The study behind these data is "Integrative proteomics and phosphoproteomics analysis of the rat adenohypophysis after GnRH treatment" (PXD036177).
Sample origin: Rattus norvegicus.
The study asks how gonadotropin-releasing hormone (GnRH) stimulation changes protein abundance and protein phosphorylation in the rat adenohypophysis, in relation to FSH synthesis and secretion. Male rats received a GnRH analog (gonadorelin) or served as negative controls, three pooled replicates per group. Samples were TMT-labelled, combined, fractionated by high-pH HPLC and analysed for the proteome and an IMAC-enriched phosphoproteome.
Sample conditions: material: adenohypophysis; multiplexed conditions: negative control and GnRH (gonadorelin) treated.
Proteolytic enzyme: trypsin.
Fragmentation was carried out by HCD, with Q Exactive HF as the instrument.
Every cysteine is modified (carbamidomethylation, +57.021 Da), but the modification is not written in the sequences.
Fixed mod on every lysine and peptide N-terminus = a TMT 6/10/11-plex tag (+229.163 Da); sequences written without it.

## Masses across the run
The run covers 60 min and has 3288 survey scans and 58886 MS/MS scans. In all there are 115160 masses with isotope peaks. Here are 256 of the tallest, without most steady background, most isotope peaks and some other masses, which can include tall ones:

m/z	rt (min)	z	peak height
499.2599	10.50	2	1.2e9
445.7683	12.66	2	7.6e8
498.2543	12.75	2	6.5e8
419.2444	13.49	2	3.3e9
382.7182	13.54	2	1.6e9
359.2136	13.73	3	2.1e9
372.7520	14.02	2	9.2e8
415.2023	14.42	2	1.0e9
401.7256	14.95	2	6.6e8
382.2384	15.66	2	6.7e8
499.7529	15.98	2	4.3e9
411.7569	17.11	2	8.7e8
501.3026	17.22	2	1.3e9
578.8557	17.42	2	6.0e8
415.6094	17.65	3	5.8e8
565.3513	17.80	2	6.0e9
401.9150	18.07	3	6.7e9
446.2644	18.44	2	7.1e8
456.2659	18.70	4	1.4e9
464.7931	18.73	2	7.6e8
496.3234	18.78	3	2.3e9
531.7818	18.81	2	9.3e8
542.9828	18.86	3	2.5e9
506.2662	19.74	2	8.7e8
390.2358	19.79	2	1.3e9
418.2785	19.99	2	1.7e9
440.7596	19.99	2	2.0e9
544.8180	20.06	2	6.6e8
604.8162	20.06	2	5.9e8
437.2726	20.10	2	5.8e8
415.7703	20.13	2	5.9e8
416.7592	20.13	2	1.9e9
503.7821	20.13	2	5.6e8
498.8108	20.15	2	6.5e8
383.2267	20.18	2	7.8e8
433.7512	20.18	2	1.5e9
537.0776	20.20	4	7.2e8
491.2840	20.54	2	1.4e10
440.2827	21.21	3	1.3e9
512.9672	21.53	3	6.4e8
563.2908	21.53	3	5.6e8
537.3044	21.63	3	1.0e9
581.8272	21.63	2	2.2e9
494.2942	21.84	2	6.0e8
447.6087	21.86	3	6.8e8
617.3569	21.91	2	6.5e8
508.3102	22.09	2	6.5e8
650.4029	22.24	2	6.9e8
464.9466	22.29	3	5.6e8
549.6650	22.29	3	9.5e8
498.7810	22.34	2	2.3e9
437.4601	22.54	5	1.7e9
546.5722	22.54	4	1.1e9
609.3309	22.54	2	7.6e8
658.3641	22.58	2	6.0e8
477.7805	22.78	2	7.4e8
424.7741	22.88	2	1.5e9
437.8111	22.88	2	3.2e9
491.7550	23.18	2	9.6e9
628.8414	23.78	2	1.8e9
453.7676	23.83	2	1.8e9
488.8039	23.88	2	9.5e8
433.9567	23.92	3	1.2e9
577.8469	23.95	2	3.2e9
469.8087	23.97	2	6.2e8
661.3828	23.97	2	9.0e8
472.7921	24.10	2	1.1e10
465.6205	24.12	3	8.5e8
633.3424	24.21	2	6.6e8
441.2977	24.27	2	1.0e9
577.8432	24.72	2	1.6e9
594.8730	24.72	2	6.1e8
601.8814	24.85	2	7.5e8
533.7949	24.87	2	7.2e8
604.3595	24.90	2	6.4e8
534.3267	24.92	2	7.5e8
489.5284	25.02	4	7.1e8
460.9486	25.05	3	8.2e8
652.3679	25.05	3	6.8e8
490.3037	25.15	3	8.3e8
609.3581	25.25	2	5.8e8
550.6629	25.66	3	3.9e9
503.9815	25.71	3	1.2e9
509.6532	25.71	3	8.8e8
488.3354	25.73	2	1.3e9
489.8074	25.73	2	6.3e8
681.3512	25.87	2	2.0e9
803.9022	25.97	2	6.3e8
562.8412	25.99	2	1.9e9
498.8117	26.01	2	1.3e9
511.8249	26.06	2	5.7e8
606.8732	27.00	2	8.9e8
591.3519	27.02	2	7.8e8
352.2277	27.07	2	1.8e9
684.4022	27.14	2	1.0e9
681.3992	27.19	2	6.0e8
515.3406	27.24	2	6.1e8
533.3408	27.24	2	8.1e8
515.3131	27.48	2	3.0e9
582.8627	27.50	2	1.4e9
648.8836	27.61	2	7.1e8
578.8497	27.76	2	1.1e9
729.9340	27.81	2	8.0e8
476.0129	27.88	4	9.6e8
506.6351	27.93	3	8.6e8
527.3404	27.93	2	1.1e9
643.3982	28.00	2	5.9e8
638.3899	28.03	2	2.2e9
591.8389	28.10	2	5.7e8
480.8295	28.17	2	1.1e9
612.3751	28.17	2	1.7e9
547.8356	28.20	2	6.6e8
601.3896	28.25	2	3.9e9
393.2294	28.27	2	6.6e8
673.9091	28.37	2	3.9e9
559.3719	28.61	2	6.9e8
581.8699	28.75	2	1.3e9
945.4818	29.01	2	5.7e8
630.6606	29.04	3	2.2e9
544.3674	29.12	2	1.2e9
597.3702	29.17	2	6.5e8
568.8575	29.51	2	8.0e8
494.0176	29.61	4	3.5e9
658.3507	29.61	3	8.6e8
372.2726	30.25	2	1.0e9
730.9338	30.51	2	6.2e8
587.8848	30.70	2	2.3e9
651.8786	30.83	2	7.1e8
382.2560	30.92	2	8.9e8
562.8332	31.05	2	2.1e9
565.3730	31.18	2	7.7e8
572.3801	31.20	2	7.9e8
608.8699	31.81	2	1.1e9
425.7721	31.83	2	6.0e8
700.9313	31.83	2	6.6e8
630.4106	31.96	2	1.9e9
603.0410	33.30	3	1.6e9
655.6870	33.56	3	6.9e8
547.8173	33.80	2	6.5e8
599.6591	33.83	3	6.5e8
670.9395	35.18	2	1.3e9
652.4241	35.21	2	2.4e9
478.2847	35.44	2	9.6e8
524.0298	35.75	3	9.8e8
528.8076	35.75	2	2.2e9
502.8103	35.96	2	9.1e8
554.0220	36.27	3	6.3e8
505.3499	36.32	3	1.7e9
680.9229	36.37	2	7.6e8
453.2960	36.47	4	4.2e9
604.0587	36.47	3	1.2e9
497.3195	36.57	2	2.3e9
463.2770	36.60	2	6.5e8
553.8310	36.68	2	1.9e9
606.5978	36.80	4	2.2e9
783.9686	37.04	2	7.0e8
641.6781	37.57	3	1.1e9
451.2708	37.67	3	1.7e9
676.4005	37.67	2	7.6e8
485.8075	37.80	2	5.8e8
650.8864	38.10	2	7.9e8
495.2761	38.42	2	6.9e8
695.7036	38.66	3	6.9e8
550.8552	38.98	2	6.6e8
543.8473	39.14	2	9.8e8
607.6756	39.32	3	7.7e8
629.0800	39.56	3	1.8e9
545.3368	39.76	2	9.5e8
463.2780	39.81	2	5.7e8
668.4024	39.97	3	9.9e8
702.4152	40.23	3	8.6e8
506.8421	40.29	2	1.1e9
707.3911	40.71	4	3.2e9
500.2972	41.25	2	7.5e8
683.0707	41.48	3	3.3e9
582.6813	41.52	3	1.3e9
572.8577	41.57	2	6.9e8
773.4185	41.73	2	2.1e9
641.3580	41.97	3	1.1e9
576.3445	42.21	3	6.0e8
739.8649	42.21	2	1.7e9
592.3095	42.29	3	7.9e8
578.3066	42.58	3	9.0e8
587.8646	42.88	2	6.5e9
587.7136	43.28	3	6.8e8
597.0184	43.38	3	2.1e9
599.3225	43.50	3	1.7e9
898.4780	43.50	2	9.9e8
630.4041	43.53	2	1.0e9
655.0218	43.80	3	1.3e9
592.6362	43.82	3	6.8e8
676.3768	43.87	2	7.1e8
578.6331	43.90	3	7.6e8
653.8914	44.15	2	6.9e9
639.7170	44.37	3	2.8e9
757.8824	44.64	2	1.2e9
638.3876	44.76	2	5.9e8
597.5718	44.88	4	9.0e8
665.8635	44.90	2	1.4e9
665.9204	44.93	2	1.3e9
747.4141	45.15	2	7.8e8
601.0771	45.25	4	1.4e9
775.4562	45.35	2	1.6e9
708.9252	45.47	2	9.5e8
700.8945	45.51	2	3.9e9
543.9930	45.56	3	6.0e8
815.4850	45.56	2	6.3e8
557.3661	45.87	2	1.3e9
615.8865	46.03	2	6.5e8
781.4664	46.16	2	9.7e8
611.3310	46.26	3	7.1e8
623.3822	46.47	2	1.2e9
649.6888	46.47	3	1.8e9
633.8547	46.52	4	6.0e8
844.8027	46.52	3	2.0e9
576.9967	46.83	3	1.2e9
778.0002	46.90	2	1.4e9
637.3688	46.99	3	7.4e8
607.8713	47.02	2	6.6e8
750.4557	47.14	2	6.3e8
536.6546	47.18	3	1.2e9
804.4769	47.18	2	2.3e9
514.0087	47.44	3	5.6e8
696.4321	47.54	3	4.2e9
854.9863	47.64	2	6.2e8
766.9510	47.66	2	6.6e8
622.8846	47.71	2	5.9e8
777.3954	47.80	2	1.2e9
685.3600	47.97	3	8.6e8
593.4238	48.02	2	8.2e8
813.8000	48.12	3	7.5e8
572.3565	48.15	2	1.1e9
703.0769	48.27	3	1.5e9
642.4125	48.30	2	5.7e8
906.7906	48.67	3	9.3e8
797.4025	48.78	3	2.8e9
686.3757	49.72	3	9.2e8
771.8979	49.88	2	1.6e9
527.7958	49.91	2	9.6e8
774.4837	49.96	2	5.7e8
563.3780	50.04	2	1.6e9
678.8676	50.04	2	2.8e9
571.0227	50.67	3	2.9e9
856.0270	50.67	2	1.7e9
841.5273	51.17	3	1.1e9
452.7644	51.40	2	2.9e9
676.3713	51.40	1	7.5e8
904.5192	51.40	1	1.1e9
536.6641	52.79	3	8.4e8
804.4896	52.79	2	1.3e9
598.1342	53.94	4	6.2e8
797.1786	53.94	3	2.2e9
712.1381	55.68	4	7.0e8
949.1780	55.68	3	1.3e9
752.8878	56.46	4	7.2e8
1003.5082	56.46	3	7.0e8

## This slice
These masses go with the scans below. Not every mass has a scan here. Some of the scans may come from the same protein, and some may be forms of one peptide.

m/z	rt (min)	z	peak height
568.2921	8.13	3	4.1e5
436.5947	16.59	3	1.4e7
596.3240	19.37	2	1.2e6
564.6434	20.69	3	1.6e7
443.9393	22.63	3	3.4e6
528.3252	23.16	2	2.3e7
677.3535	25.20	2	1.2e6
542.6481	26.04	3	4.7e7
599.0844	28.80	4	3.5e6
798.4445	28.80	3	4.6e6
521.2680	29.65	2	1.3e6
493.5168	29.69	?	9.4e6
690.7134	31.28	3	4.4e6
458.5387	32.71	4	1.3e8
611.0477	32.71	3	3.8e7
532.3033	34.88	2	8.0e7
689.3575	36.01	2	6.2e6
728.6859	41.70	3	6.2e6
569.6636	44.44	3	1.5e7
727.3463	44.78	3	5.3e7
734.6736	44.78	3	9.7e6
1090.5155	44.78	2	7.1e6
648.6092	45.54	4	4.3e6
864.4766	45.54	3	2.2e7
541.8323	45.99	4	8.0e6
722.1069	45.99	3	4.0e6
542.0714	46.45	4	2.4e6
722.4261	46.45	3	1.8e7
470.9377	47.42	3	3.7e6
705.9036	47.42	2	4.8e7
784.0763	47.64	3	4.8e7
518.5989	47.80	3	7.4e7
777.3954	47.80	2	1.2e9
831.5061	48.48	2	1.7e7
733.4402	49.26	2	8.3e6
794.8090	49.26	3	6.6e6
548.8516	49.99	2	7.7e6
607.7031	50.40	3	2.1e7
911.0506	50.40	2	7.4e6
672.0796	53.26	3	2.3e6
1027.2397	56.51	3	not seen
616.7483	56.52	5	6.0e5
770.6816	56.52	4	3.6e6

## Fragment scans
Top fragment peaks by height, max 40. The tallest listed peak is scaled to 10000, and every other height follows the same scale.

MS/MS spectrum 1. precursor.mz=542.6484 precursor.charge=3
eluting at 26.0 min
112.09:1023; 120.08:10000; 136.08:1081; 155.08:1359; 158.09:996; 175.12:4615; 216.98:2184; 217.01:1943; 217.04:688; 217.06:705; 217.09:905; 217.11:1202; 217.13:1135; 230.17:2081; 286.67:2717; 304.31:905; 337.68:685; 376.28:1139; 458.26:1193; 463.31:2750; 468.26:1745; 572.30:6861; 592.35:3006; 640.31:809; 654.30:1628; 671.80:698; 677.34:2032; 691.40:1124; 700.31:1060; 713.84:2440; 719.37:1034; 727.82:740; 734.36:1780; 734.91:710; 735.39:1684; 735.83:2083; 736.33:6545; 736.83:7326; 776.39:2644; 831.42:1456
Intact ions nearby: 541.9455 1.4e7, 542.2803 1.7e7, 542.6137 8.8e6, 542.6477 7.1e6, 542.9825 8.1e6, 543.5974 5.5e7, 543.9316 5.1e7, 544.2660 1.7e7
Peak labels:
112.09 imm R-NH3
136.08 imm Y
230.17 tag ion
286.67 b3++
376.28 y1
463.31 y2
468.26 b6++
592.35 y3
Match: RADLYSVESK (prob. 90%)
Protein: Omega-amidase NIT2 (Nit2, Q497B0)

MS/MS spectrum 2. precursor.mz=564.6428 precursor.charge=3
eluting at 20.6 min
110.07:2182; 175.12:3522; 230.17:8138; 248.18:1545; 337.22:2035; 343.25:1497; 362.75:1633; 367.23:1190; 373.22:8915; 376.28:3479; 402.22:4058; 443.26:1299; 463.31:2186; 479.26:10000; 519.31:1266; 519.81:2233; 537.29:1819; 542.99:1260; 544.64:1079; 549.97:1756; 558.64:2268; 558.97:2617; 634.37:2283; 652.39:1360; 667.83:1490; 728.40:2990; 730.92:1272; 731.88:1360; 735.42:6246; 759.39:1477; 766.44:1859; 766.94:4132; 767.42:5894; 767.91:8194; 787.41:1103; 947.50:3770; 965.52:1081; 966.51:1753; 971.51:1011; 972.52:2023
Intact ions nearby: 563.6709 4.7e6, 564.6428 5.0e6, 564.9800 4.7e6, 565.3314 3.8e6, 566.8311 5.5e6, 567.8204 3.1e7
Peak labels:
230.17 tag ion
343.25 b1
373.22 b4++
376.28 y1
463.31 y2
479.26 b6++
558.64 parent-H2O+++
558.97 parent-NH3+++
634.37 y4
728.40 b4-NH3
735.42 y5
947.50 y7
Match: IMRDPDTGNSK (prob. 99%)
Protein: Splicing factor 3B subunit 4 (Sf3b4, Q6AYL5)

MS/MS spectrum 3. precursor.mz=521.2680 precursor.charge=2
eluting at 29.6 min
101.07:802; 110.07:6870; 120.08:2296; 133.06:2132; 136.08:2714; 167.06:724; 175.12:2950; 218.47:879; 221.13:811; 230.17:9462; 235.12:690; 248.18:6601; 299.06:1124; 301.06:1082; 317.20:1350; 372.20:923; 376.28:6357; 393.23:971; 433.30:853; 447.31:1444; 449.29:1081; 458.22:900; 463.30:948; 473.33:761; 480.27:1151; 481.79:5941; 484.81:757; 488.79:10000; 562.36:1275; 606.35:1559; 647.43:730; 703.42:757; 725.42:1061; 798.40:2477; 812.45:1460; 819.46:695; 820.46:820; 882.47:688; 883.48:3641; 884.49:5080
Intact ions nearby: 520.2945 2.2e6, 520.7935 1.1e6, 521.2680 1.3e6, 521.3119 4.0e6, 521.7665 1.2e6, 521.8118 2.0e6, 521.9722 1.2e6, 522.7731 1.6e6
Peak labels: -
Match: unassigned

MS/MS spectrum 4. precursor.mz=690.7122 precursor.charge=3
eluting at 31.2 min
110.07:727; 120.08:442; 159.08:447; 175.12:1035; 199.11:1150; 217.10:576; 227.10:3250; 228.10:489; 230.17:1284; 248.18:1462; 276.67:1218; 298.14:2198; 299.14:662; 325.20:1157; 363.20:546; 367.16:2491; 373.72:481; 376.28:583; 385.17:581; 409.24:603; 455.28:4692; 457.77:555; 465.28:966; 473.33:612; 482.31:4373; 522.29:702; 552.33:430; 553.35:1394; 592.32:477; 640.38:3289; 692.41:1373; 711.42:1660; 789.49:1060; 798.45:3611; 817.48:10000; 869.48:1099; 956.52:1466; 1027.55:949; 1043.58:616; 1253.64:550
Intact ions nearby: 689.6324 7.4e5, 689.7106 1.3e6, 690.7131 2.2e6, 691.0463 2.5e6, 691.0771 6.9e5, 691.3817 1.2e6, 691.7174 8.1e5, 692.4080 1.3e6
Peak labels:
159.08 int AS
175.12 y1
199.11 int PE-CO
227.10 int PE
230.17 tag ion
298.14 int APE
363.20 int PPPA
385.17 int PEAS
455.28 b2
465.28 y4-NH3
482.31 y4
552.33 b3
553.35 y5
640.38 y6
711.42 y7
789.49 a6
798.45 y8
817.48 b6
869.48 y9
956.52 y10
1027.55 y11
1043.58 b8
1253.64 y13
Match: PQPPPAPEASASASAPPLR (prob. 99%)
Protein: Synaptic vesicle membrane protein VAT-1 homolog (Vat1, Q3MIE4)

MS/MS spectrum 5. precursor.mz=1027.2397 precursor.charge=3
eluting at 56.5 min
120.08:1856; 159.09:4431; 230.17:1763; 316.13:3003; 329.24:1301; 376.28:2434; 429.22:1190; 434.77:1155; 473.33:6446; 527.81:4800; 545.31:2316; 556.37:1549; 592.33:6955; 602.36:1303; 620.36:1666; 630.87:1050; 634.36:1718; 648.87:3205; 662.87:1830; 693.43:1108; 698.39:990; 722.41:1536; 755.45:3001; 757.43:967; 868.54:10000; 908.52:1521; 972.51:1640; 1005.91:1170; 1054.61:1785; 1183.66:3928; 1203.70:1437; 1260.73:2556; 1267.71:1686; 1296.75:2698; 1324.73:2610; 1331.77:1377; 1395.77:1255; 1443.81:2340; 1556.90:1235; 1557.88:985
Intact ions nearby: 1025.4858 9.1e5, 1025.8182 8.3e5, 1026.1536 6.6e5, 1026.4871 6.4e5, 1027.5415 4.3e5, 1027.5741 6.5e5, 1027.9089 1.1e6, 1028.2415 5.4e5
Peak labels:
120.08 imm F
159.09 imm W
230.17 tag ion
316.13 int WE
329.24 b1
376.28 y1
429.22 int LWE
473.33 y2
545.31 b3
556.37 y3-CH4SO
602.36 y3-H2O
620.36 y3
630.87 y10-CH4SO++
634.36 y9++
662.87 y10++
693.43 y4-CH4SO
698.39 y11++
755.45 b5
757.43 y4
868.54 b6
908.52 y6-CH4SO
972.51 y6
1005.91 parent-CH4SO+++
1054.61 b7
1183.66 b8
1203.70 y9-CH4SO
1260.73 y10-CH4SO
1267.71 y9
1296.75 b9
1324.73 y10
1331.77 y11-CH4SO
1395.77 y11
1443.81 b10
1556.90 b11
Match: VSEPLLWELFLQAGPVVNTHM(ox)PK (prob. 99%)
Protein: Splicing factor 3B subunit 4 (Sf3b4, Q6AYL5)

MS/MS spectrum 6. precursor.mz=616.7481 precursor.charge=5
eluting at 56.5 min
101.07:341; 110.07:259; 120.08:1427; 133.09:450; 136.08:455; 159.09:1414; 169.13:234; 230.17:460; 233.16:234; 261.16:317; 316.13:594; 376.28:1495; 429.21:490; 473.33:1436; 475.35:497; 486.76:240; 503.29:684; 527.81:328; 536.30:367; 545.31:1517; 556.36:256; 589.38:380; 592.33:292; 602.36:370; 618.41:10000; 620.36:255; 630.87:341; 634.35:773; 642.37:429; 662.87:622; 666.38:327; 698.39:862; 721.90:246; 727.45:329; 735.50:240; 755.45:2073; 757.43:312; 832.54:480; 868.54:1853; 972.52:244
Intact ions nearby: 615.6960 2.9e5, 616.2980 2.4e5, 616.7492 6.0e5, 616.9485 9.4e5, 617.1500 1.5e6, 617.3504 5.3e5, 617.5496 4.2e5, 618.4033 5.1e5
Same neutral mass as scan 5, in a different charge state and at about the same time. The peaks in common include that scan's y1, y2, y3, y4, y6, y9++, y10++ and y11++.
Peak labels:
101.07 imm Q
110.07 imm H
120.08 imm F
159.09 imm W
230.17 tag ion
233.16 int LF-CO
261.16 int LF
316.13 int WE
376.28 y1
429.21 int LWE
473.33 y2
486.76 y6++
503.29 int ELFL
536.30 y7++
545.31 b3
556.36 y3-CH4SO
602.36 y3-H2O
620.36 y3
630.87 y10-CH4SO++
634.35 y9++
642.37 b4
662.87 y10++
698.39 y11++
727.45 a5
755.45 b5
757.43 y4
868.54 b6
972.52 y6
Match: VSEPLLWELFLQAGPVVNTHM(ox)PK (prob. 99%)
Protein: Splicing factor 3B subunit 4 (Sf3b4, Q6AYL5)

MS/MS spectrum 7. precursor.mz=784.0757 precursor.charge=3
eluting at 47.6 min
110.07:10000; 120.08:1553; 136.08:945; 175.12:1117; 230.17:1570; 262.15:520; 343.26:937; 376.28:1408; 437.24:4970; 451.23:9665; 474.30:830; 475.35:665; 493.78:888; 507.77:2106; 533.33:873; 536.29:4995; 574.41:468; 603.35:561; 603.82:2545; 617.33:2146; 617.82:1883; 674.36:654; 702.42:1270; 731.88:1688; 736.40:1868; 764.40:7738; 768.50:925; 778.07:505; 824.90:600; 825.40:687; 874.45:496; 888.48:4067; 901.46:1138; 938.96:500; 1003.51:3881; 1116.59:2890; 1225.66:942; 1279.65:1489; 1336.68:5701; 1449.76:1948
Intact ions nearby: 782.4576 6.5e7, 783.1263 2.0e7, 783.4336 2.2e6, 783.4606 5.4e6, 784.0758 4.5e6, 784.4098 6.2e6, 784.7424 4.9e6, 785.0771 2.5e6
Peak labels:
110.07 imm H
120.08 imm F
136.08 imm Y
175.12 y1
230.17 tag ion
262.15 y2
451.23 b6++
474.30 y4
507.77 b7++
536.29 b8++
603.35 y5
617.33 b4
617.82 b9++
674.36 b10++
702.42 y6
731.88 b11++
736.40 a5
764.40 b5
778.07 parent-H2O+++
824.90 b13++
825.40 b13++ isotope
874.45 b14++
888.48 y8
901.46 b6
938.96 b15++
1003.51 y9
1116.59 y10
1279.65 y11
1336.68 y12
1449.76 y13
Match: AVCGFHLGYLDGEVELVSR (prob. 99%)
Protein: Synaptic vesicle membrane protein VAT-1 homolog (Vat1, Q3MIE4)

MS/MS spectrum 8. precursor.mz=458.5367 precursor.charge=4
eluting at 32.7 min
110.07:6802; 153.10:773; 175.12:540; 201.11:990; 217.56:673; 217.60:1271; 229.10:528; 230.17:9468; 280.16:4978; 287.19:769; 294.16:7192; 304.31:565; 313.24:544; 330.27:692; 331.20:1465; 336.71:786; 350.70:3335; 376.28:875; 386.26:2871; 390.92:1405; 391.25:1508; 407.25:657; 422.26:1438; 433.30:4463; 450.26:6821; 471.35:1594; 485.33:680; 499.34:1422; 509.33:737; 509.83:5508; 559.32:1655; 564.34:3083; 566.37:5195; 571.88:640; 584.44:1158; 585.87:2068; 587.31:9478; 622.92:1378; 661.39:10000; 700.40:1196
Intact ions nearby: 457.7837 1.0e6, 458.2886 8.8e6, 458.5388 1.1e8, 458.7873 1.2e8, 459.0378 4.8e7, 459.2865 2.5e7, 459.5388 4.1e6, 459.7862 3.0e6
Peak labels:
110.07 imm H
201.11 int PM-CO
229.10 int PM
230.17 tag ion
287.19 b1
294.16 b3++
331.20 y4++
350.70 b4++
376.28 y1
390.92 b6+++
391.25 b6+++ isotope
407.25 b5++
422.26 a2
433.30 y2
450.26 b2
471.35 int LK
509.83 y5++
559.32 a3
564.34 y3
566.37 y6++
584.44 int LLK
585.87 b6++
587.31 b3
622.92 y7++
661.39 y4
700.40 b4
Match: GYHLLKPMGK (prob. 99%)
Protein: Synaptic vesicle membrane protein VAT-1 homolog (Vat1, Q3MIE4)

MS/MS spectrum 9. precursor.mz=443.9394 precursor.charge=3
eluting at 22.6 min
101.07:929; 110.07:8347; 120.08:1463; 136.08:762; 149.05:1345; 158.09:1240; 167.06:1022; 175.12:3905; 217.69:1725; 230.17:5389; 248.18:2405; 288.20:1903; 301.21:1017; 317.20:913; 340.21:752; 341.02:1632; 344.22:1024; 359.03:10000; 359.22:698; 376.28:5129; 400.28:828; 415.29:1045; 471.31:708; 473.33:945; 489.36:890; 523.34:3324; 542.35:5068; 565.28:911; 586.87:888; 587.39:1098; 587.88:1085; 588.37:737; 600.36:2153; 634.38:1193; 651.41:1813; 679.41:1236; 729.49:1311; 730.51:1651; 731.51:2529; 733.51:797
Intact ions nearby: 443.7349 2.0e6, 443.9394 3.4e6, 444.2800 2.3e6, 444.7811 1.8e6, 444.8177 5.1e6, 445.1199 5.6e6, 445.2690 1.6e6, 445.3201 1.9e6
Peak labels:
101.07 imm Q
110.07 imm H
120.08 imm F
230.17 tag ion
340.21 b4++
344.22 b1
376.28 y1
415.29 a2
523.34 y2
542.35 b3
634.38 y3-NH3
651.41 y3
679.41 b4
Match: NVVHQFK (prob. 95%)
Protein: Round spermatid basic protein 1-like (Rsbn1l, A0A8I6AD71)

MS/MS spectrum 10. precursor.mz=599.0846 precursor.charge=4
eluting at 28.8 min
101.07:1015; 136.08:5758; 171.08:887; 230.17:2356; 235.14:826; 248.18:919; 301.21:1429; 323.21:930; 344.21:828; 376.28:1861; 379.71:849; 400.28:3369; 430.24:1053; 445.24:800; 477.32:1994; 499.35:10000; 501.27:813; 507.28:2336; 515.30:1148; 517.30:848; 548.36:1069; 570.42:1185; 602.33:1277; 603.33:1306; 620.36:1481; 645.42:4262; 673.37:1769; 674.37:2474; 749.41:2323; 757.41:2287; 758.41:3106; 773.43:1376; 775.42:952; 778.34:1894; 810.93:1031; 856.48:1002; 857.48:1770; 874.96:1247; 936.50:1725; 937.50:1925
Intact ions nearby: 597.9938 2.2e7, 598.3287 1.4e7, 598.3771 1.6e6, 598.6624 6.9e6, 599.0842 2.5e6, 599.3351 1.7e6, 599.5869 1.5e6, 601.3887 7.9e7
Peak labels:
101.07 imm Q
136.08 imm Y
230.17 tag ion
323.21 y4++
344.21 b1
376.28 y1
477.32 y2
507.28 b2
548.36 y3
620.36 b3
645.42 y4
749.41 b4
810.93 b10++
874.96 b11++
Match: NYLEPGKECAQPATK (prob. 90%)

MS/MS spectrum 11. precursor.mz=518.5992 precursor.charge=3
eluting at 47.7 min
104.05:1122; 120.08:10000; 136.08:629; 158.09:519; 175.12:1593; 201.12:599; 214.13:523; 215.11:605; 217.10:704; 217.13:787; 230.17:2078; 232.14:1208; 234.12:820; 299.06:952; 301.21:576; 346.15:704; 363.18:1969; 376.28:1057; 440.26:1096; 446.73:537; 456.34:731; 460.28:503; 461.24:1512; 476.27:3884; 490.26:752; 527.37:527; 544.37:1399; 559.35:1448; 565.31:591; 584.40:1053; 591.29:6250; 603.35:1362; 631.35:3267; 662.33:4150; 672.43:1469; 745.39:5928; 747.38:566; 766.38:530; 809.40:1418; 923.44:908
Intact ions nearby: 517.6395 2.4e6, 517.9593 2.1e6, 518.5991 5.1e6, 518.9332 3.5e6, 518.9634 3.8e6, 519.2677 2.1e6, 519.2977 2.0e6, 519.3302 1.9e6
Peak labels:
104.05 imm M
120.08 imm F
158.09 y1-NH3
175.12 y1
215.11 y2-NH3
230.17 tag ion
232.14 y2
301.21 b1
346.15 y3-NH3
363.18 y3
461.24 b2
476.27 y4
490.26 a3
591.29 y5
603.35 a4
631.35 b4
662.33 y6
745.39 b5
809.40 y7
923.44 y8
Match: ACGLNFADLMGR (prob. 99%)
Protein: Synaptic vesicle membrane protein VAT-1 homolog (Vat1, Q3MIE4)

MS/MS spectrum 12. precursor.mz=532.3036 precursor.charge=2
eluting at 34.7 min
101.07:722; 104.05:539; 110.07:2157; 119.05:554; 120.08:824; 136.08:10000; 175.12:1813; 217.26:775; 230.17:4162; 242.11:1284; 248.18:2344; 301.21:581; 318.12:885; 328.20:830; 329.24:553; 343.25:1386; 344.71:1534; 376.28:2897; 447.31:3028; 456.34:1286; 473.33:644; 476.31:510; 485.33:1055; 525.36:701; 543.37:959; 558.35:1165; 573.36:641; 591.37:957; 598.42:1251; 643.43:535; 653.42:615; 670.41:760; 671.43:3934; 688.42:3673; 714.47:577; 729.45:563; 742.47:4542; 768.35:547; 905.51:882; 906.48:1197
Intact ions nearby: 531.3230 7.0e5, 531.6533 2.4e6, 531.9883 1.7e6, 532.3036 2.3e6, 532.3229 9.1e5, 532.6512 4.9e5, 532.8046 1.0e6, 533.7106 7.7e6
Peak labels:
104.05 imm M
175.12 y1
230.17 tag ion
301.21 b1
318.12 y2-NH3
485.33 b3
598.42 b4
729.45 b5
Match: ALAIMCR (prob. 90%)
Protein: Poly(U)-binding-splicing factor PUF60 (Puf60, Q9WV25)

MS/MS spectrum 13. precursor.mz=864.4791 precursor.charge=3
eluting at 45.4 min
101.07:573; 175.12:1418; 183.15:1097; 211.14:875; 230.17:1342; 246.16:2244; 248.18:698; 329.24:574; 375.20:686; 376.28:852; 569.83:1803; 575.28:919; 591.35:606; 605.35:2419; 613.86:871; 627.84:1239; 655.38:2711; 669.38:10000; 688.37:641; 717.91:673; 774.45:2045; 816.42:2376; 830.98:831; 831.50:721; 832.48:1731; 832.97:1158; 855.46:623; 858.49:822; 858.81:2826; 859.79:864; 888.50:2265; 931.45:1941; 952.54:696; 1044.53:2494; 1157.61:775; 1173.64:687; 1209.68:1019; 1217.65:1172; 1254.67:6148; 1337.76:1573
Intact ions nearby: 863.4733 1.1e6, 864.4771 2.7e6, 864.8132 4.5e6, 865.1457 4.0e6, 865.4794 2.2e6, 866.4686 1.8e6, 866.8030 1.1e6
Peak labels:
101.07 imm Q
175.12 y1
183.15 int PI-CO
211.14 int PI
230.17 tag ion
246.16 y2
329.24 b1
375.20 y3
569.83 b9++
575.28 y5
605.35 b10++
627.84 y11++
669.38 b11++
688.37 y6
717.91 b12++
774.45 b13++
816.42 y7
830.98 b14++
858.81 parent-NH3+++
888.50 b15++
931.45 y8
952.54 b16++
1044.53 y9
1157.61 y10
1173.64 b20++
1254.67 y11
1337.76 b11
Match: VGRPSNIGQAQPIIDQLAEEAR (prob. 99%)
Protein: Poly(U)-binding-splicing factor PUF60 (Puf60, Q9WV25)

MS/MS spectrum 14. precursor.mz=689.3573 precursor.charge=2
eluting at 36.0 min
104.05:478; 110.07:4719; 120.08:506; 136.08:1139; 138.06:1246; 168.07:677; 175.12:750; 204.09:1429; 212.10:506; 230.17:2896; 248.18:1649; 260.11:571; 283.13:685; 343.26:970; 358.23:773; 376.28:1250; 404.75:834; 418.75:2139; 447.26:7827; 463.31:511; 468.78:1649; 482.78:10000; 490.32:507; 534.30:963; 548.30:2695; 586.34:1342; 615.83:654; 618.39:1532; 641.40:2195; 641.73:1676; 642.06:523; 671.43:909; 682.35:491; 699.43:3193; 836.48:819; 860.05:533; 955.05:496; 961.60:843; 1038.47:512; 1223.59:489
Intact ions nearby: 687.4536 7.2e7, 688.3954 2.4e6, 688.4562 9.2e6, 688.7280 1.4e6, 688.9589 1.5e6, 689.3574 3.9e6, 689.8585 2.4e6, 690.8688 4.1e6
Peak labels:
104.05 imm M
110.07 imm H
136.08 imm Y
230.17 tag ion
260.11 int GAM
283.13 y2
343.26 b1
418.75 b5++
447.26 b6++
482.78 b7++
548.30 b8++
586.34 b3
671.43 a4
699.43 b4
836.48 b5
Match: LENLHGAMYT (prob. 99%)
Protein: E3 ubiquitin-protein ligase RNF181 (Rnf181, Q6AXU4)

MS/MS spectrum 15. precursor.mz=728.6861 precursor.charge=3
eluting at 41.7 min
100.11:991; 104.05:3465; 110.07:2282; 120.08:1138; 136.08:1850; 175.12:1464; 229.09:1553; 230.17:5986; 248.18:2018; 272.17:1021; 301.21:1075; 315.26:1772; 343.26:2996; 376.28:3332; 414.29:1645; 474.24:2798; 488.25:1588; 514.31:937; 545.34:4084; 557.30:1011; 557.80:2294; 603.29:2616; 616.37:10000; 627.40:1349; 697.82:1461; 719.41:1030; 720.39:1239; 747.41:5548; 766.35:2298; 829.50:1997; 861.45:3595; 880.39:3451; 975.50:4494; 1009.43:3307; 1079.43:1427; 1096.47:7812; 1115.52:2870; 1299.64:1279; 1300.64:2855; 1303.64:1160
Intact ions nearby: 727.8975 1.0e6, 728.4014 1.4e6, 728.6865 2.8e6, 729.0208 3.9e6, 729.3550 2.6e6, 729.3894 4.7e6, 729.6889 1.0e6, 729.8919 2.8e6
Peak labels:
104.05 imm M
136.08 imm Y
175.12 y1
229.09 int NN
230.17 tag ion
301.21 b1
414.29 b2
474.24 y4
545.34 b3
603.29 y5
616.37 b4
747.41 b5
766.35 y6
861.45 b6
880.39 y7
975.50 b7
1009.43 y8
1079.43 y9-NH3
1096.47 y9
Match: ALMAMNNLSENYENQGR (prob. 99%)
Protein: Armadillo repeat containing, X-linked 2 (Armcx2, A0A8I5ZLU9)

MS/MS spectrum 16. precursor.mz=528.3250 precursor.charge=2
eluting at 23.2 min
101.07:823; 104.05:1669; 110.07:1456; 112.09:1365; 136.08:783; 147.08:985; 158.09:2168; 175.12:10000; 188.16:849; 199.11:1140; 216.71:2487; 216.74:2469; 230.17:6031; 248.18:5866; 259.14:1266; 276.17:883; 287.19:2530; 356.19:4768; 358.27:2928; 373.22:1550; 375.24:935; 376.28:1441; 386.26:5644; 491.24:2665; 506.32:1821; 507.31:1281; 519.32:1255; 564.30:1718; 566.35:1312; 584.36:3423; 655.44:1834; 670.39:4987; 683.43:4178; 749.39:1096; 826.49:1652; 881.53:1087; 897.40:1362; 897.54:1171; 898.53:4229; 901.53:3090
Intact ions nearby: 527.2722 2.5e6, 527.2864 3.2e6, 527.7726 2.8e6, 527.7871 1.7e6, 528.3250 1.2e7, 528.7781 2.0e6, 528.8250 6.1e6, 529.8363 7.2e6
Peak labels:
112.09 imm R-NH3
158.09 y1-NH3
175.12 y1
199.11 int PT
230.17 tag ion
259.14 y2-NH3
276.17 y2
287.19 b1
356.19 y3-NH3
358.27 a2
373.22 y3
386.26 b2
519.32 parent-H2O++
566.35 b4-H2O
584.36 b4
655.44 a5
670.39 y6
683.43 b5
881.53 b7
Match: GVPTVPTR (prob. 99%)
Protein: Armadillo repeat containing, X-linked 2 (Armcx2, A0A8I5ZLU9)

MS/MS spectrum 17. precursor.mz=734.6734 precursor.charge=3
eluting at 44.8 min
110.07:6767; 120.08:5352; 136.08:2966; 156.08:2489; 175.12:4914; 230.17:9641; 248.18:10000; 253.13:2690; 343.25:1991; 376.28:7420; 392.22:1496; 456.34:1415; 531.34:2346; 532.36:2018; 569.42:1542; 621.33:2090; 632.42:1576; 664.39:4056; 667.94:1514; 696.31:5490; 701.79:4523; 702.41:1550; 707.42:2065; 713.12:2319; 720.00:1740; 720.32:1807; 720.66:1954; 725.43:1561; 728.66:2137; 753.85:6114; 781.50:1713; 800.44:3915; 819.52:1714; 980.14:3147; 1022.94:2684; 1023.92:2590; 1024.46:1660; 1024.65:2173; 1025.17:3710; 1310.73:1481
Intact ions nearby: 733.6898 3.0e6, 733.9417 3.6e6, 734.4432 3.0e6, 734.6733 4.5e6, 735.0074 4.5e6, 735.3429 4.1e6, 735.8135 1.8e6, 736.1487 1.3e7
Peak labels:
120.08 imm F
136.08 imm Y
175.12 y1
230.17 tag ion
531.34 b3
696.31 y5
701.79 y11++
800.44 b6
Match: TLSPGDSFSTFDTPYCR + a sodium ion in place of a proton (+21.982 Da) (site open) (prob. 40%)
Protein: Omega-amidase NIT2 (Nit2, Q497B0), if the peptide is right

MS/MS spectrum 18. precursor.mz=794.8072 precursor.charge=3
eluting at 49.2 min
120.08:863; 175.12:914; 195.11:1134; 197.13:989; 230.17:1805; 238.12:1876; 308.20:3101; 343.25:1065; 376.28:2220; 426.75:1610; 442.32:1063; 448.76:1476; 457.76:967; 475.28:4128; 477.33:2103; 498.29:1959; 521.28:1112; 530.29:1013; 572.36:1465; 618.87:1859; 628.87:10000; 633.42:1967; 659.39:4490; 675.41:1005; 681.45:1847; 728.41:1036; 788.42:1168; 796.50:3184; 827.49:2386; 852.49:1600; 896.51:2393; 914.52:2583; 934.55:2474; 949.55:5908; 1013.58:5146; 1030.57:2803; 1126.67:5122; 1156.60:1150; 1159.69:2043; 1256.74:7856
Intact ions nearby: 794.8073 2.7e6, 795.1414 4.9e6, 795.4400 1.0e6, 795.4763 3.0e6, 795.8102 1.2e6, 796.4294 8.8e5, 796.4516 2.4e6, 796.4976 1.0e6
Peak labels:
175.12 y1
195.11 int PP
230.17 tag ion
308.20 int IPP
343.25 b1
426.75 y8++
475.28 y9++
572.36 b3
628.87 y12++
659.39 b4
852.49 y8
896.51 b7-H2O
914.52 b7
949.55 y9
1013.58 b8
1126.67 b9
1159.69 y11
1256.74 y12
Match: ITQSPGTVIPPLPPPSSVLPR (prob. 99%)
Protein: Armadillo repeat containing, X-linked 2 (Armcx2, A0A8I5ZLU9)

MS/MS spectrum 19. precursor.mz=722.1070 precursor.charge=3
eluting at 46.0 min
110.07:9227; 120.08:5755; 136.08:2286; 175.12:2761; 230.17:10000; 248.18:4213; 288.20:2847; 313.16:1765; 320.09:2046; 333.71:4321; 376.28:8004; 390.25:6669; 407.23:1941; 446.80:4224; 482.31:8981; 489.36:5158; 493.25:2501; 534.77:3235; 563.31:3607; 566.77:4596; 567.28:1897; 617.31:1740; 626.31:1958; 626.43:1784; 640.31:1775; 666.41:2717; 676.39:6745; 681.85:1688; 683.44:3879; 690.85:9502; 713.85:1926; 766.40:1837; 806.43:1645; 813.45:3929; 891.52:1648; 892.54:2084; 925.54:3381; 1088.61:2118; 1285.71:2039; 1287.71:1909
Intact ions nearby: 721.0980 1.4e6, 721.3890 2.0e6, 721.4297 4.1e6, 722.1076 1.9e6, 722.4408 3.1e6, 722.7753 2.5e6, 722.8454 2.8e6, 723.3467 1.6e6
Peak labels:
110.07 imm H
136.08 imm Y
230.17 tag ion
333.71 b4++
376.28 y1
390.25 b5++
446.80 b6++
482.31 b7++
489.36 y2
626.43 y3
666.41 b4
683.44 y4
925.54 y6
1088.61 y7
Match: VVTHLLALYNQGHIK (prob. 99%)
Protein: Synaptic vesicle membrane protein VAT-1 homolog (Vat1, Q3MIE4)

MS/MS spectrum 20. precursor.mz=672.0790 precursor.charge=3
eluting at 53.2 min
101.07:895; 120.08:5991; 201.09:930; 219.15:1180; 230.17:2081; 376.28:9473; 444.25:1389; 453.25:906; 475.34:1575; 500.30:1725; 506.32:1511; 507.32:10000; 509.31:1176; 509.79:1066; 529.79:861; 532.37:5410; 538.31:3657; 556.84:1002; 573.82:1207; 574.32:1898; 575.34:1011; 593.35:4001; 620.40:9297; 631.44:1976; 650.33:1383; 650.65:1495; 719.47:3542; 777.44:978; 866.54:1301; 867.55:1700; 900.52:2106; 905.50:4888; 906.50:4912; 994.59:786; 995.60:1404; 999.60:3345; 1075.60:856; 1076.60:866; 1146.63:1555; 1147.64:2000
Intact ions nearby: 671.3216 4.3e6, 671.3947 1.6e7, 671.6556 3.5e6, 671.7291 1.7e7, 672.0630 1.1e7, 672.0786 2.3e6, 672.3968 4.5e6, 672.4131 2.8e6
Peak labels:
230.17 tag ion
376.28 y1
475.34 y2
532.37 y3
631.44 y4
900.52 b6
999.60 b7
Match: VILESEVIAEAVGVK (prob. 90%)
Protein: NF-kappa-B-repressing factor (Nkrf, A0A0U1RRZ3)
Probable second peptide in the scan: LYSPSQIGAFVLMK [z=3] - b2 506.32, y2 507.32, b3 593.35, y3 620.40, y4 719.47, b5 777.44, y5 866.54, b6 905.50, y7 994.59, b8 1075.60, b9 1146.63

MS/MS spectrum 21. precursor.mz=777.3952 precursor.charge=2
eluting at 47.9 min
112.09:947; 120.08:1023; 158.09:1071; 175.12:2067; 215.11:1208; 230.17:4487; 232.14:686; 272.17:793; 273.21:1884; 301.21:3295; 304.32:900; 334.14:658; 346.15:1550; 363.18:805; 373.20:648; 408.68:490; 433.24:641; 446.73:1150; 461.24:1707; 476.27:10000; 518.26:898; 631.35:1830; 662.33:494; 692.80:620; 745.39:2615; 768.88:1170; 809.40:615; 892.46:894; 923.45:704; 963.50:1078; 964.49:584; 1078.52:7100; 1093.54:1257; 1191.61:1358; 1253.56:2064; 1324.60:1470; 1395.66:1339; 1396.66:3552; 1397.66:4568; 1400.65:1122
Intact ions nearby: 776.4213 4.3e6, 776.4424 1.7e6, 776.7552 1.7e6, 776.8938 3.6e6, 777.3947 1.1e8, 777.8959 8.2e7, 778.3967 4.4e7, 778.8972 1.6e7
Same neutral mass as scan 11, at another charge and at about the same time. Recurring here: that scan's b5, y1, y2, y3, y4, y6, y7 and y8.
Peak labels:
112.09 imm R-NH3
120.08 imm F
158.09 y1-NH3
175.12 y1
215.11 y2-NH3
230.17 tag ion
232.14 y2
273.21 a1
301.21 b1
334.14 int FAD
346.15 y3-NH3
363.18 y3
433.24 a2
461.24 b2
476.27 y4
518.26 b3
631.35 b4
662.33 y6
745.39 b5
768.88 parent-NH3++
809.40 y7
892.46 b6
923.45 y8
963.50 b7
1078.52 b8
1093.54 y10
1191.61 b9
1253.56 y11
Match: ACGLNFADLMGR (prob. 99%)
Protein: Synaptic vesicle membrane protein VAT-1 homolog (Vat1, Q3MIE4)

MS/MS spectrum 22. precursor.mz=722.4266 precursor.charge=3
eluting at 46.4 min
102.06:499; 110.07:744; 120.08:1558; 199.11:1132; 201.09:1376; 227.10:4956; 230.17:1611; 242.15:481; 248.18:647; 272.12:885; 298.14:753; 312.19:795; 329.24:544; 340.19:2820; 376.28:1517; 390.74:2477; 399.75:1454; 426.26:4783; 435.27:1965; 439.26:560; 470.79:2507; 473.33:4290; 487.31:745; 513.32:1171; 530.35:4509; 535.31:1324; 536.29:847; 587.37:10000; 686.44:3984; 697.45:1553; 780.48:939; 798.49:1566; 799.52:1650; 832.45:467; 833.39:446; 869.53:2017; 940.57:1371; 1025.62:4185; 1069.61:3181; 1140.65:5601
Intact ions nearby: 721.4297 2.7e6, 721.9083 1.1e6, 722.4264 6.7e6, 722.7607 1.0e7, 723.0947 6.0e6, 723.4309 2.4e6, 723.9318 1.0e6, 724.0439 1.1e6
Peak labels:
102.06 imm E
199.11 int PE-CO
201.09 int AE
227.10 int PE
230.17 tag ion
272.12 int AAE
298.14 int EAP
312.19 int PLT
329.24 b1
340.19 int PEI
376.28 y1
439.26 int PEIV
473.33 y2
487.31 b3
513.32 y8++
530.35 y3
587.37 y4
686.44 y5
697.45 b5
780.48 b6-H2O
798.49 b6
799.52 y6
869.53 b7
940.57 b8
1025.62 y8
1069.61 b9
1140.65 b10
Match: VTGPLTAAEAPEIVGGPK (prob. 99%)
Protein: Armadillo repeat containing, X-linked 2 (Armcx2, A0A8I5ZLU9)

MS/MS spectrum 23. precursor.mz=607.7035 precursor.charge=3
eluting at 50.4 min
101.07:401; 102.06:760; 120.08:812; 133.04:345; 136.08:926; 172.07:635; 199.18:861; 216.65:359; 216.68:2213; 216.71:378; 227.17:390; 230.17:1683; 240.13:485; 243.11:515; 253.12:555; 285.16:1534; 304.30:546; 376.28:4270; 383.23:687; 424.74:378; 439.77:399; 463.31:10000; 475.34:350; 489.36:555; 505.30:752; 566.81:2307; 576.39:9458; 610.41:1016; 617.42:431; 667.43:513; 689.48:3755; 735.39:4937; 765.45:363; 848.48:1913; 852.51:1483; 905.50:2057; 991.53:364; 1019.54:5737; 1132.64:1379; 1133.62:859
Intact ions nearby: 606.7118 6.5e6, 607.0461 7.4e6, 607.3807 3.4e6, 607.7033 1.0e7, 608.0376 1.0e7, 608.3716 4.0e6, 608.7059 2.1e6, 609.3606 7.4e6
Peak labels:
101.07 imm Q
102.06 imm E
120.08 imm F
172.07 int GN
199.18 int LL-CO
227.17 int LL
230.17 tag ion
285.16 int LGN
376.28 y1
463.31 y2
505.30 b2
576.39 y3
689.48 y4
735.39 b4
848.48 b5
905.50 b6
1019.54 b7
Match: FQTELGNLLISK (prob. 99%)
Protein: Guanylate-binding protein 2 (Gbp2, Q63663)

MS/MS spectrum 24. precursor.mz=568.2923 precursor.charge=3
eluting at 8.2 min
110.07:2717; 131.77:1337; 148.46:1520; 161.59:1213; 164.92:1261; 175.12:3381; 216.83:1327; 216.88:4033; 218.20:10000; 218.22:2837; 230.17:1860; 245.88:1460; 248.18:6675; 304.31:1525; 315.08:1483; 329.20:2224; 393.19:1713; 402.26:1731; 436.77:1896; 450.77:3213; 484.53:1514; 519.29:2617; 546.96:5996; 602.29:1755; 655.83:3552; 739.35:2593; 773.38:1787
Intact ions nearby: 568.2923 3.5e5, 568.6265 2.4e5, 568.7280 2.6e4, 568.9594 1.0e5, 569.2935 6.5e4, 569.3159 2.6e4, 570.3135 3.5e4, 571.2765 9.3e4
Peak labels: -
Match: none found

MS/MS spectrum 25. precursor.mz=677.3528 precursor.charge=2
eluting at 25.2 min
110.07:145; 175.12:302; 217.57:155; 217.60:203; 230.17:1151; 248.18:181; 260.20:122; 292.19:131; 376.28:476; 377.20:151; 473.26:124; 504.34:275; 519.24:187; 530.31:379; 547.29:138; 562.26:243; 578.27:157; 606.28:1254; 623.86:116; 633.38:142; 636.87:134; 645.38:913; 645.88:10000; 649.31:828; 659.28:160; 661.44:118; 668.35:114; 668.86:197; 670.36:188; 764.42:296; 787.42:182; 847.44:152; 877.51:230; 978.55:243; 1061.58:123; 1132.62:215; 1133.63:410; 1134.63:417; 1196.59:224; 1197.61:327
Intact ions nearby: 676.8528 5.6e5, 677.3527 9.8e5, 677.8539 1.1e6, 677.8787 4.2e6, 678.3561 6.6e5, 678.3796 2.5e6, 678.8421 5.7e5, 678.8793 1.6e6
Peak labels:
175.12 y1
230.17 tag ion
473.26 b3-H2O
668.35 parent-H2O++
847.44 b7
Match: SSSGLGEFNAR (prob. 60%)
Protein: Rab11 family-interacting protein 4 (Rab11fip4, D3ZHE5), if the peptide is right

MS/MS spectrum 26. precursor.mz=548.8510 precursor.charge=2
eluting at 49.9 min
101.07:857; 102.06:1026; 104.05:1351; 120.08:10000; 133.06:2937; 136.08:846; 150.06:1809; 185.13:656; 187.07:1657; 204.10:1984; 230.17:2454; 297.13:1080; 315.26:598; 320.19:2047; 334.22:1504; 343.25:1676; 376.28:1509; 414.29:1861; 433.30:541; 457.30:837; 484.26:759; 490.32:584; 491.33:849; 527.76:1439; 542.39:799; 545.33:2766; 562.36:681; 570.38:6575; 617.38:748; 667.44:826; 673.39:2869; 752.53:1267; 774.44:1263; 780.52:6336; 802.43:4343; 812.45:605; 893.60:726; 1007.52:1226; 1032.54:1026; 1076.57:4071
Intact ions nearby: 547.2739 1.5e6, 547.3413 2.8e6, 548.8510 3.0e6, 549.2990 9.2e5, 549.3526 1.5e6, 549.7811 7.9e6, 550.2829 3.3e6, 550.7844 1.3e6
Peak labels:
133.06 y1
187.07 y2-NH3
204.10 y2
230.17 tag ion
315.26 a1
343.25 b1
457.30 b3
542.39 a4
570.38 b4
667.44 b5
752.53 a6
780.52 b6
893.60 b7
Match: LGGLPIIAN (prob. 99%)
Protein: Armadillo repeat containing, X-linked 2 (Armcx2, A0A8I5ZLU9)

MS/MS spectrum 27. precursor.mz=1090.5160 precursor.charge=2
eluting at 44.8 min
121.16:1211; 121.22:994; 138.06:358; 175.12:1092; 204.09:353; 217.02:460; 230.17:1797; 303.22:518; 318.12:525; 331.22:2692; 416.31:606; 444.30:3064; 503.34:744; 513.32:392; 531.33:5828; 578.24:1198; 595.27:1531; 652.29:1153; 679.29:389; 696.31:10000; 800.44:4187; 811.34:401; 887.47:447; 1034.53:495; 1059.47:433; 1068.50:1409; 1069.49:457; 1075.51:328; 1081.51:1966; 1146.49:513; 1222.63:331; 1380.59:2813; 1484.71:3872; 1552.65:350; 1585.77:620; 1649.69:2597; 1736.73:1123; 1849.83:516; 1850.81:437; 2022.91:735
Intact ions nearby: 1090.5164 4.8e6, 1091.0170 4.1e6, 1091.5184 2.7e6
Peak labels:
175.12 y1
230.17 tag ion
303.22 a1
318.12 y2-NH3
331.22 b1
416.31 a2
444.30 b2
503.34 a3
513.32 b3-H2O
531.33 b3
578.24 y4-NH3
595.27 y4
679.29 y5-NH3
696.31 y5
800.44 b6
811.34 y6
887.47 b7
1034.53 b8
1081.51 parent-H2O++
1146.49 y9
1380.59 y11
1484.71 b12
1552.65 y13
1585.77 b13
1649.69 y14
1736.73 y15
Match: TLSPGDSFSTFDTPYCR (prob. 99%)
Protein: Omega-amidase NIT2 (Nit2, Q497B0)

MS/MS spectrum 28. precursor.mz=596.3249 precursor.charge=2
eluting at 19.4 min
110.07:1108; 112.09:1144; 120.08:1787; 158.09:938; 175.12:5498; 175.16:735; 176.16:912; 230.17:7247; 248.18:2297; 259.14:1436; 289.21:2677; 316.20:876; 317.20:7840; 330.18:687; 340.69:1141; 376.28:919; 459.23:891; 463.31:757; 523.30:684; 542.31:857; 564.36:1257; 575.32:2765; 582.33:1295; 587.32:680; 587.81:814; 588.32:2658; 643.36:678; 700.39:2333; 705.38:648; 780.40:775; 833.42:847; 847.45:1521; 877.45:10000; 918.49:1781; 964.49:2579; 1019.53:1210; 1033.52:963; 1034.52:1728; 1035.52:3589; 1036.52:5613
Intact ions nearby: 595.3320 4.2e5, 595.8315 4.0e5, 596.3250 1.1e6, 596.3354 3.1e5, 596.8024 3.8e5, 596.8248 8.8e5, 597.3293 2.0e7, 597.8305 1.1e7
Peak labels:
112.09 imm R-NH3
158.09 y1-NH3
175.12 y1
230.17 tag ion
587.32 parent-H2O++
587.81 parent-NH3++
833.42 y7
Match: EMLTAQNR (prob. 65%); or EGAAAASVMR (prob. 10%)
The evidence is split between these peptides.
Protein: Hyccin PI4KA lipid kinase complex subunit 1 (Hycc1, A0ABK0M1U5), if the peptide is right

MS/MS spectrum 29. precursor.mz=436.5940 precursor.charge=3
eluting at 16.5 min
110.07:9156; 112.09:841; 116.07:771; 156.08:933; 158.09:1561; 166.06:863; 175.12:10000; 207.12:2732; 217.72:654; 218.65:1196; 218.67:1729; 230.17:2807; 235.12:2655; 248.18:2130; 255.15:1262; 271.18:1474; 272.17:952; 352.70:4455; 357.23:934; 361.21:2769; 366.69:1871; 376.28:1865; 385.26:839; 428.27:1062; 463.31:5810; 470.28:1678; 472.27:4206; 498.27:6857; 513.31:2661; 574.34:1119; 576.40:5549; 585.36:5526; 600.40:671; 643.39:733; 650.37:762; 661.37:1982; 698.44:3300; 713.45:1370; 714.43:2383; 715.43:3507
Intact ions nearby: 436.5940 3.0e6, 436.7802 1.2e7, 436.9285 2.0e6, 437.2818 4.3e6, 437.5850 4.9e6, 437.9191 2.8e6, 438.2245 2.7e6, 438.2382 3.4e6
Peak labels:
110.07 imm H
230.17 tag ion
357.23 y4++
361.21 b1
366.69 b4++
376.28 y1
463.31 y2
470.28 a2
498.27 b2
576.40 y3
713.45 y4
Match: MHPHLSK (prob. 99%)
Protein: RNA-binding protein with serine-rich domain 1 (Rnps1, Q6AYK1)
Probable second peptide in the scan: SSLGSHQLPR [z=3] - y1 175.12, y2 272.17, y3 385.26, y4 513.31, b4 574.34, y5 650.37, b5 661.37

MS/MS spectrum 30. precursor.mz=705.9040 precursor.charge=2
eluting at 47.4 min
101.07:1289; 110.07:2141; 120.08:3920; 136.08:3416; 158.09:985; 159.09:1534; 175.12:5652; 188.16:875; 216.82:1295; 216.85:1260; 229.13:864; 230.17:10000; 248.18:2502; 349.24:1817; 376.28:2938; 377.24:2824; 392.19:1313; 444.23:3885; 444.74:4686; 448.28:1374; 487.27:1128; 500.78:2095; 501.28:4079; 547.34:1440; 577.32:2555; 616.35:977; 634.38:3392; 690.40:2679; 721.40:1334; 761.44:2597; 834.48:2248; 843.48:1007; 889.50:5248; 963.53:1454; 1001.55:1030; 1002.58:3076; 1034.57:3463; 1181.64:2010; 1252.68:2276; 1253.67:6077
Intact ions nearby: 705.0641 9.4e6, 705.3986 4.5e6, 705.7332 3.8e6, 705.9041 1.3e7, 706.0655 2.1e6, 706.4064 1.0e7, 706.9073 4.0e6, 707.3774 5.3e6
Peak labels:
101.07 imm Q
120.08 imm F
136.08 imm Y
158.09 y1-NH3
175.12 y1
229.13 y2-NH3
230.17 tag ion
349.24 a1
377.24 b1
392.19 y3-NH3
448.28 b2
577.32 b3
690.40 b4
721.40 y6
761.44 b5
834.48 y7
889.50 b6
963.53 y8
1002.58 b7
1034.57 y9
Match: FAELAQIYAR (prob. 99%)
Protein: Omega-amidase NIT2 (Nit2, Q497B0)

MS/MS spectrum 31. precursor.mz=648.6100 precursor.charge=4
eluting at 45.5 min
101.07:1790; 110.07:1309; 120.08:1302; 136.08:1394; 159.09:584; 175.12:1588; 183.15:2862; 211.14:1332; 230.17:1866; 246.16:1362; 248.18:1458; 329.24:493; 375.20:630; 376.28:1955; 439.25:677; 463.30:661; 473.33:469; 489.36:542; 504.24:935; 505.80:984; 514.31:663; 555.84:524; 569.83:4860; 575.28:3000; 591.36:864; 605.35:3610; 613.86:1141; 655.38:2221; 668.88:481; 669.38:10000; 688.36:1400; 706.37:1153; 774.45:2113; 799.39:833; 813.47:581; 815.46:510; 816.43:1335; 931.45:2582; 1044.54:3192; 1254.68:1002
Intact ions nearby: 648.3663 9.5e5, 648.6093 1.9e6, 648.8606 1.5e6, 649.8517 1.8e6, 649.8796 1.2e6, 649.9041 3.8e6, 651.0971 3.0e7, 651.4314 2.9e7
Same neutral mass as scan 13, at another charge and at about the same time. The peaks in common include scan 13's y2, y3, y5, y6, y7, y8, y9 and y11.
Peak labels:
101.07 imm Q
175.12 y1
183.15 int PI-CO
211.14 int PI
230.17 tag ion
246.16 y2
329.24 b1
375.20 y3
439.25 int PIID
504.24 y4
505.80 b8++
569.83 b9++
575.28 y5
605.35 b10++
669.38 b11++
688.36 y6
774.45 b13++
799.39 y7-NH3
816.43 y7
931.45 y8
1044.54 y9
1254.68 y11
Match: VGRPSNIGQAQPIIDQLAEEAR (prob. 99%)
Protein: Poly(U)-binding-splicing factor PUF60 (Puf60, Q9WV25)

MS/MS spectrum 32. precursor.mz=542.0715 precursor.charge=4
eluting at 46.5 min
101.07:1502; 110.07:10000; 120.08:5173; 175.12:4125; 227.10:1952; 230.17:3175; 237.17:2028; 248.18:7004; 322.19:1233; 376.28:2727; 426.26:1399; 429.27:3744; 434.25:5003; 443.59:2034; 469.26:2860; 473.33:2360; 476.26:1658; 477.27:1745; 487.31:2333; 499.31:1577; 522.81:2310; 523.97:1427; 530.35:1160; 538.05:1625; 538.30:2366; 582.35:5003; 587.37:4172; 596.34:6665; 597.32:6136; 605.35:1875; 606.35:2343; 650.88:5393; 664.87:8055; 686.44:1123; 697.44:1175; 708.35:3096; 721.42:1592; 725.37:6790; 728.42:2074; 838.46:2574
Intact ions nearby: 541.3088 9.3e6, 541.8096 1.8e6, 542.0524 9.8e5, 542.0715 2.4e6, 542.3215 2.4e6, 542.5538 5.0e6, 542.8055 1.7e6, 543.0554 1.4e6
The same neutral mass as scan 22, in a different charge state and at about the same time. Shared peaks include scan 22's b3, b5, y1, y2, y3, y4 and y5.
Peak labels:
230.17 tag ion
237.17 y2++
376.28 y1
473.33 y2
487.31 b3
530.35 y3
587.37 y4
686.44 y5
697.44 b5
Match: VTGPLTAAEAPEIVGGPK (prob. 90%)
Protein: Armadillo repeat containing, X-linked 2 (Armcx2, A0A8I5ZLU9)

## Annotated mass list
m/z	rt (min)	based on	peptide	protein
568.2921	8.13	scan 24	unknown	-
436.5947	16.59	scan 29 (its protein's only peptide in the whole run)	MHPHLSK	Rnps1 (rests on one peptide)
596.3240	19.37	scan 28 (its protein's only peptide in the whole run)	EMLTAQNR (uncertain)	Hycc1, if the peptide is right (rests on one peptide)
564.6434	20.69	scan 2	IMRDPDTGNSK	Sf3b4
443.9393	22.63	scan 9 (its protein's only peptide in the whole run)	NVVHQFK	Rsbn1l (rests on one peptide)
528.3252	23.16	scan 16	GVPTVPTR	Armcx2
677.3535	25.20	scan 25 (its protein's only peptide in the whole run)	SSSGLGEFNAR (uncertain)	Rab11fip4, if the peptide is right (rests on one peptide)
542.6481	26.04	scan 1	RADLYSVESK	Nit2
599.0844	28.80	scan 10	NYLEPGKECAQPATK	-
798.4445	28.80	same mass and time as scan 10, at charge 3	NYLEPGKECAQPATK	-
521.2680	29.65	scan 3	unknown	-
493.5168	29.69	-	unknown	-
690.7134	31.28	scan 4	PQPPPAPEASASASAPPLR	Vat1
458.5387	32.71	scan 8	GYHLLKPMGK	Vat1
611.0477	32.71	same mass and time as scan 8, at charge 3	GYHLLKPMGK	Vat1
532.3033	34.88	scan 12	ALAIMCR	Puf60
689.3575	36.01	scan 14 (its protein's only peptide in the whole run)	LENLHGAMYT	Rnf181 (rests on one peptide)
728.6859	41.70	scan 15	ALMAMNNLSENYENQGR	Armcx2
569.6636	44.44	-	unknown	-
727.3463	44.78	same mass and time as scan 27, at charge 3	TLSPGDSFSTFDTPYCR	Nit2
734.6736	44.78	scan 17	TLSPGDSFSTFDTPYCR with a sodium ion in place of a proton (+21.982 Da); the site is not settled (only a guess)	Nit2, if the peptide is right
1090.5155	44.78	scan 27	TLSPGDSFSTFDTPYCR	Nit2
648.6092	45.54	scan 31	VGRPSNIGQAQPIIDQLAEEAR	Puf60
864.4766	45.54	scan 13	VGRPSNIGQAQPIIDQLAEEAR	Puf60
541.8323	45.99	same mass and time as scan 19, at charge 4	VVTHLLALYNQGHIK	Vat1
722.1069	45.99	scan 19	VVTHLLALYNQGHIK	Vat1
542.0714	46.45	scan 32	VTGPLTAAEAPEIVGGPK	Armcx2
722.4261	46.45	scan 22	VTGPLTAAEAPEIVGGPK	Armcx2
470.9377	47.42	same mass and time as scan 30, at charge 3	FAELAQIYAR	Nit2
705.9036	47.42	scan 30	FAELAQIYAR	Nit2
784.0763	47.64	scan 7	AVCGFHLGYLDGEVELVSR	Vat1
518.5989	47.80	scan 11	ACGLNFADLMGR	Vat1
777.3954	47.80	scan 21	ACGLNFADLMGR	Vat1
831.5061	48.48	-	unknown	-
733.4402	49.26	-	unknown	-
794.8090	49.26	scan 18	ITQSPGTVIPPLPPPSSVLPR	Armcx2
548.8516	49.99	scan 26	LGGLPIIAN	Armcx2
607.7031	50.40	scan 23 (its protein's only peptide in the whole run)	FQTELGNLLISK	Gbp2 (rests on one peptide)
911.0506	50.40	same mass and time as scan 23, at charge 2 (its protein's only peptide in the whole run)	FQTELGNLLISK	Gbp2 (rests on one peptide)
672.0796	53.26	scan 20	VILESEVIAEAVGVK	Nkrf
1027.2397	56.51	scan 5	VSEPLLWELFLQAGPVVNTHM(ox)PK	Sf3b4
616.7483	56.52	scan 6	VSEPLLWELFLQAGPVVNTHM(ox)PK	Sf3b4
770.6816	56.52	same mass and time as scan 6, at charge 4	VSEPLLWELFLQAGPVVNTHM(ox)PK	Sf3b4

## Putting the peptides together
- Scans 1, 27 and 30: 3 peptides of Omega-amidase NIT2 (Nit2, Q497B0). These scans cover residues 131-147, 158-167 and 265-274 of its 276 residues. Scan 17 may belong here too.
- Scans 2, 5 and 6: 2 peptides of Splicing factor 3B subunit 4 (Sf3b4, Q6AYL5). These scans cover residues 24-46 and 132-142 of its 424 residues.
- Scans 4, 7, 8, 11, 19 and 21: 5 peptides of Synaptic vesicle membrane protein VAT-1 homolog (Vat1, Q3MIE4). These scans cover residues 42-60, 96-107, 283-292 and 333-366 of its 404 residues.
- Scans 12, 13 and 31: 2 peptides of Poly(U)-binding-splicing factor PUF60 (Puf60, Q9WV25). These scans cover residues 129-135 and 207-228 of its 564 residues.
- Scans 15, 16, 18, 22, 26 and 32: 5 peptides of Armadillo repeat containing, X-linked 2 (Armcx2, A0A8I5ZLU9). These scans cover residues 143-160, 264-292, 565-573 and 586-602 of its 770 residues.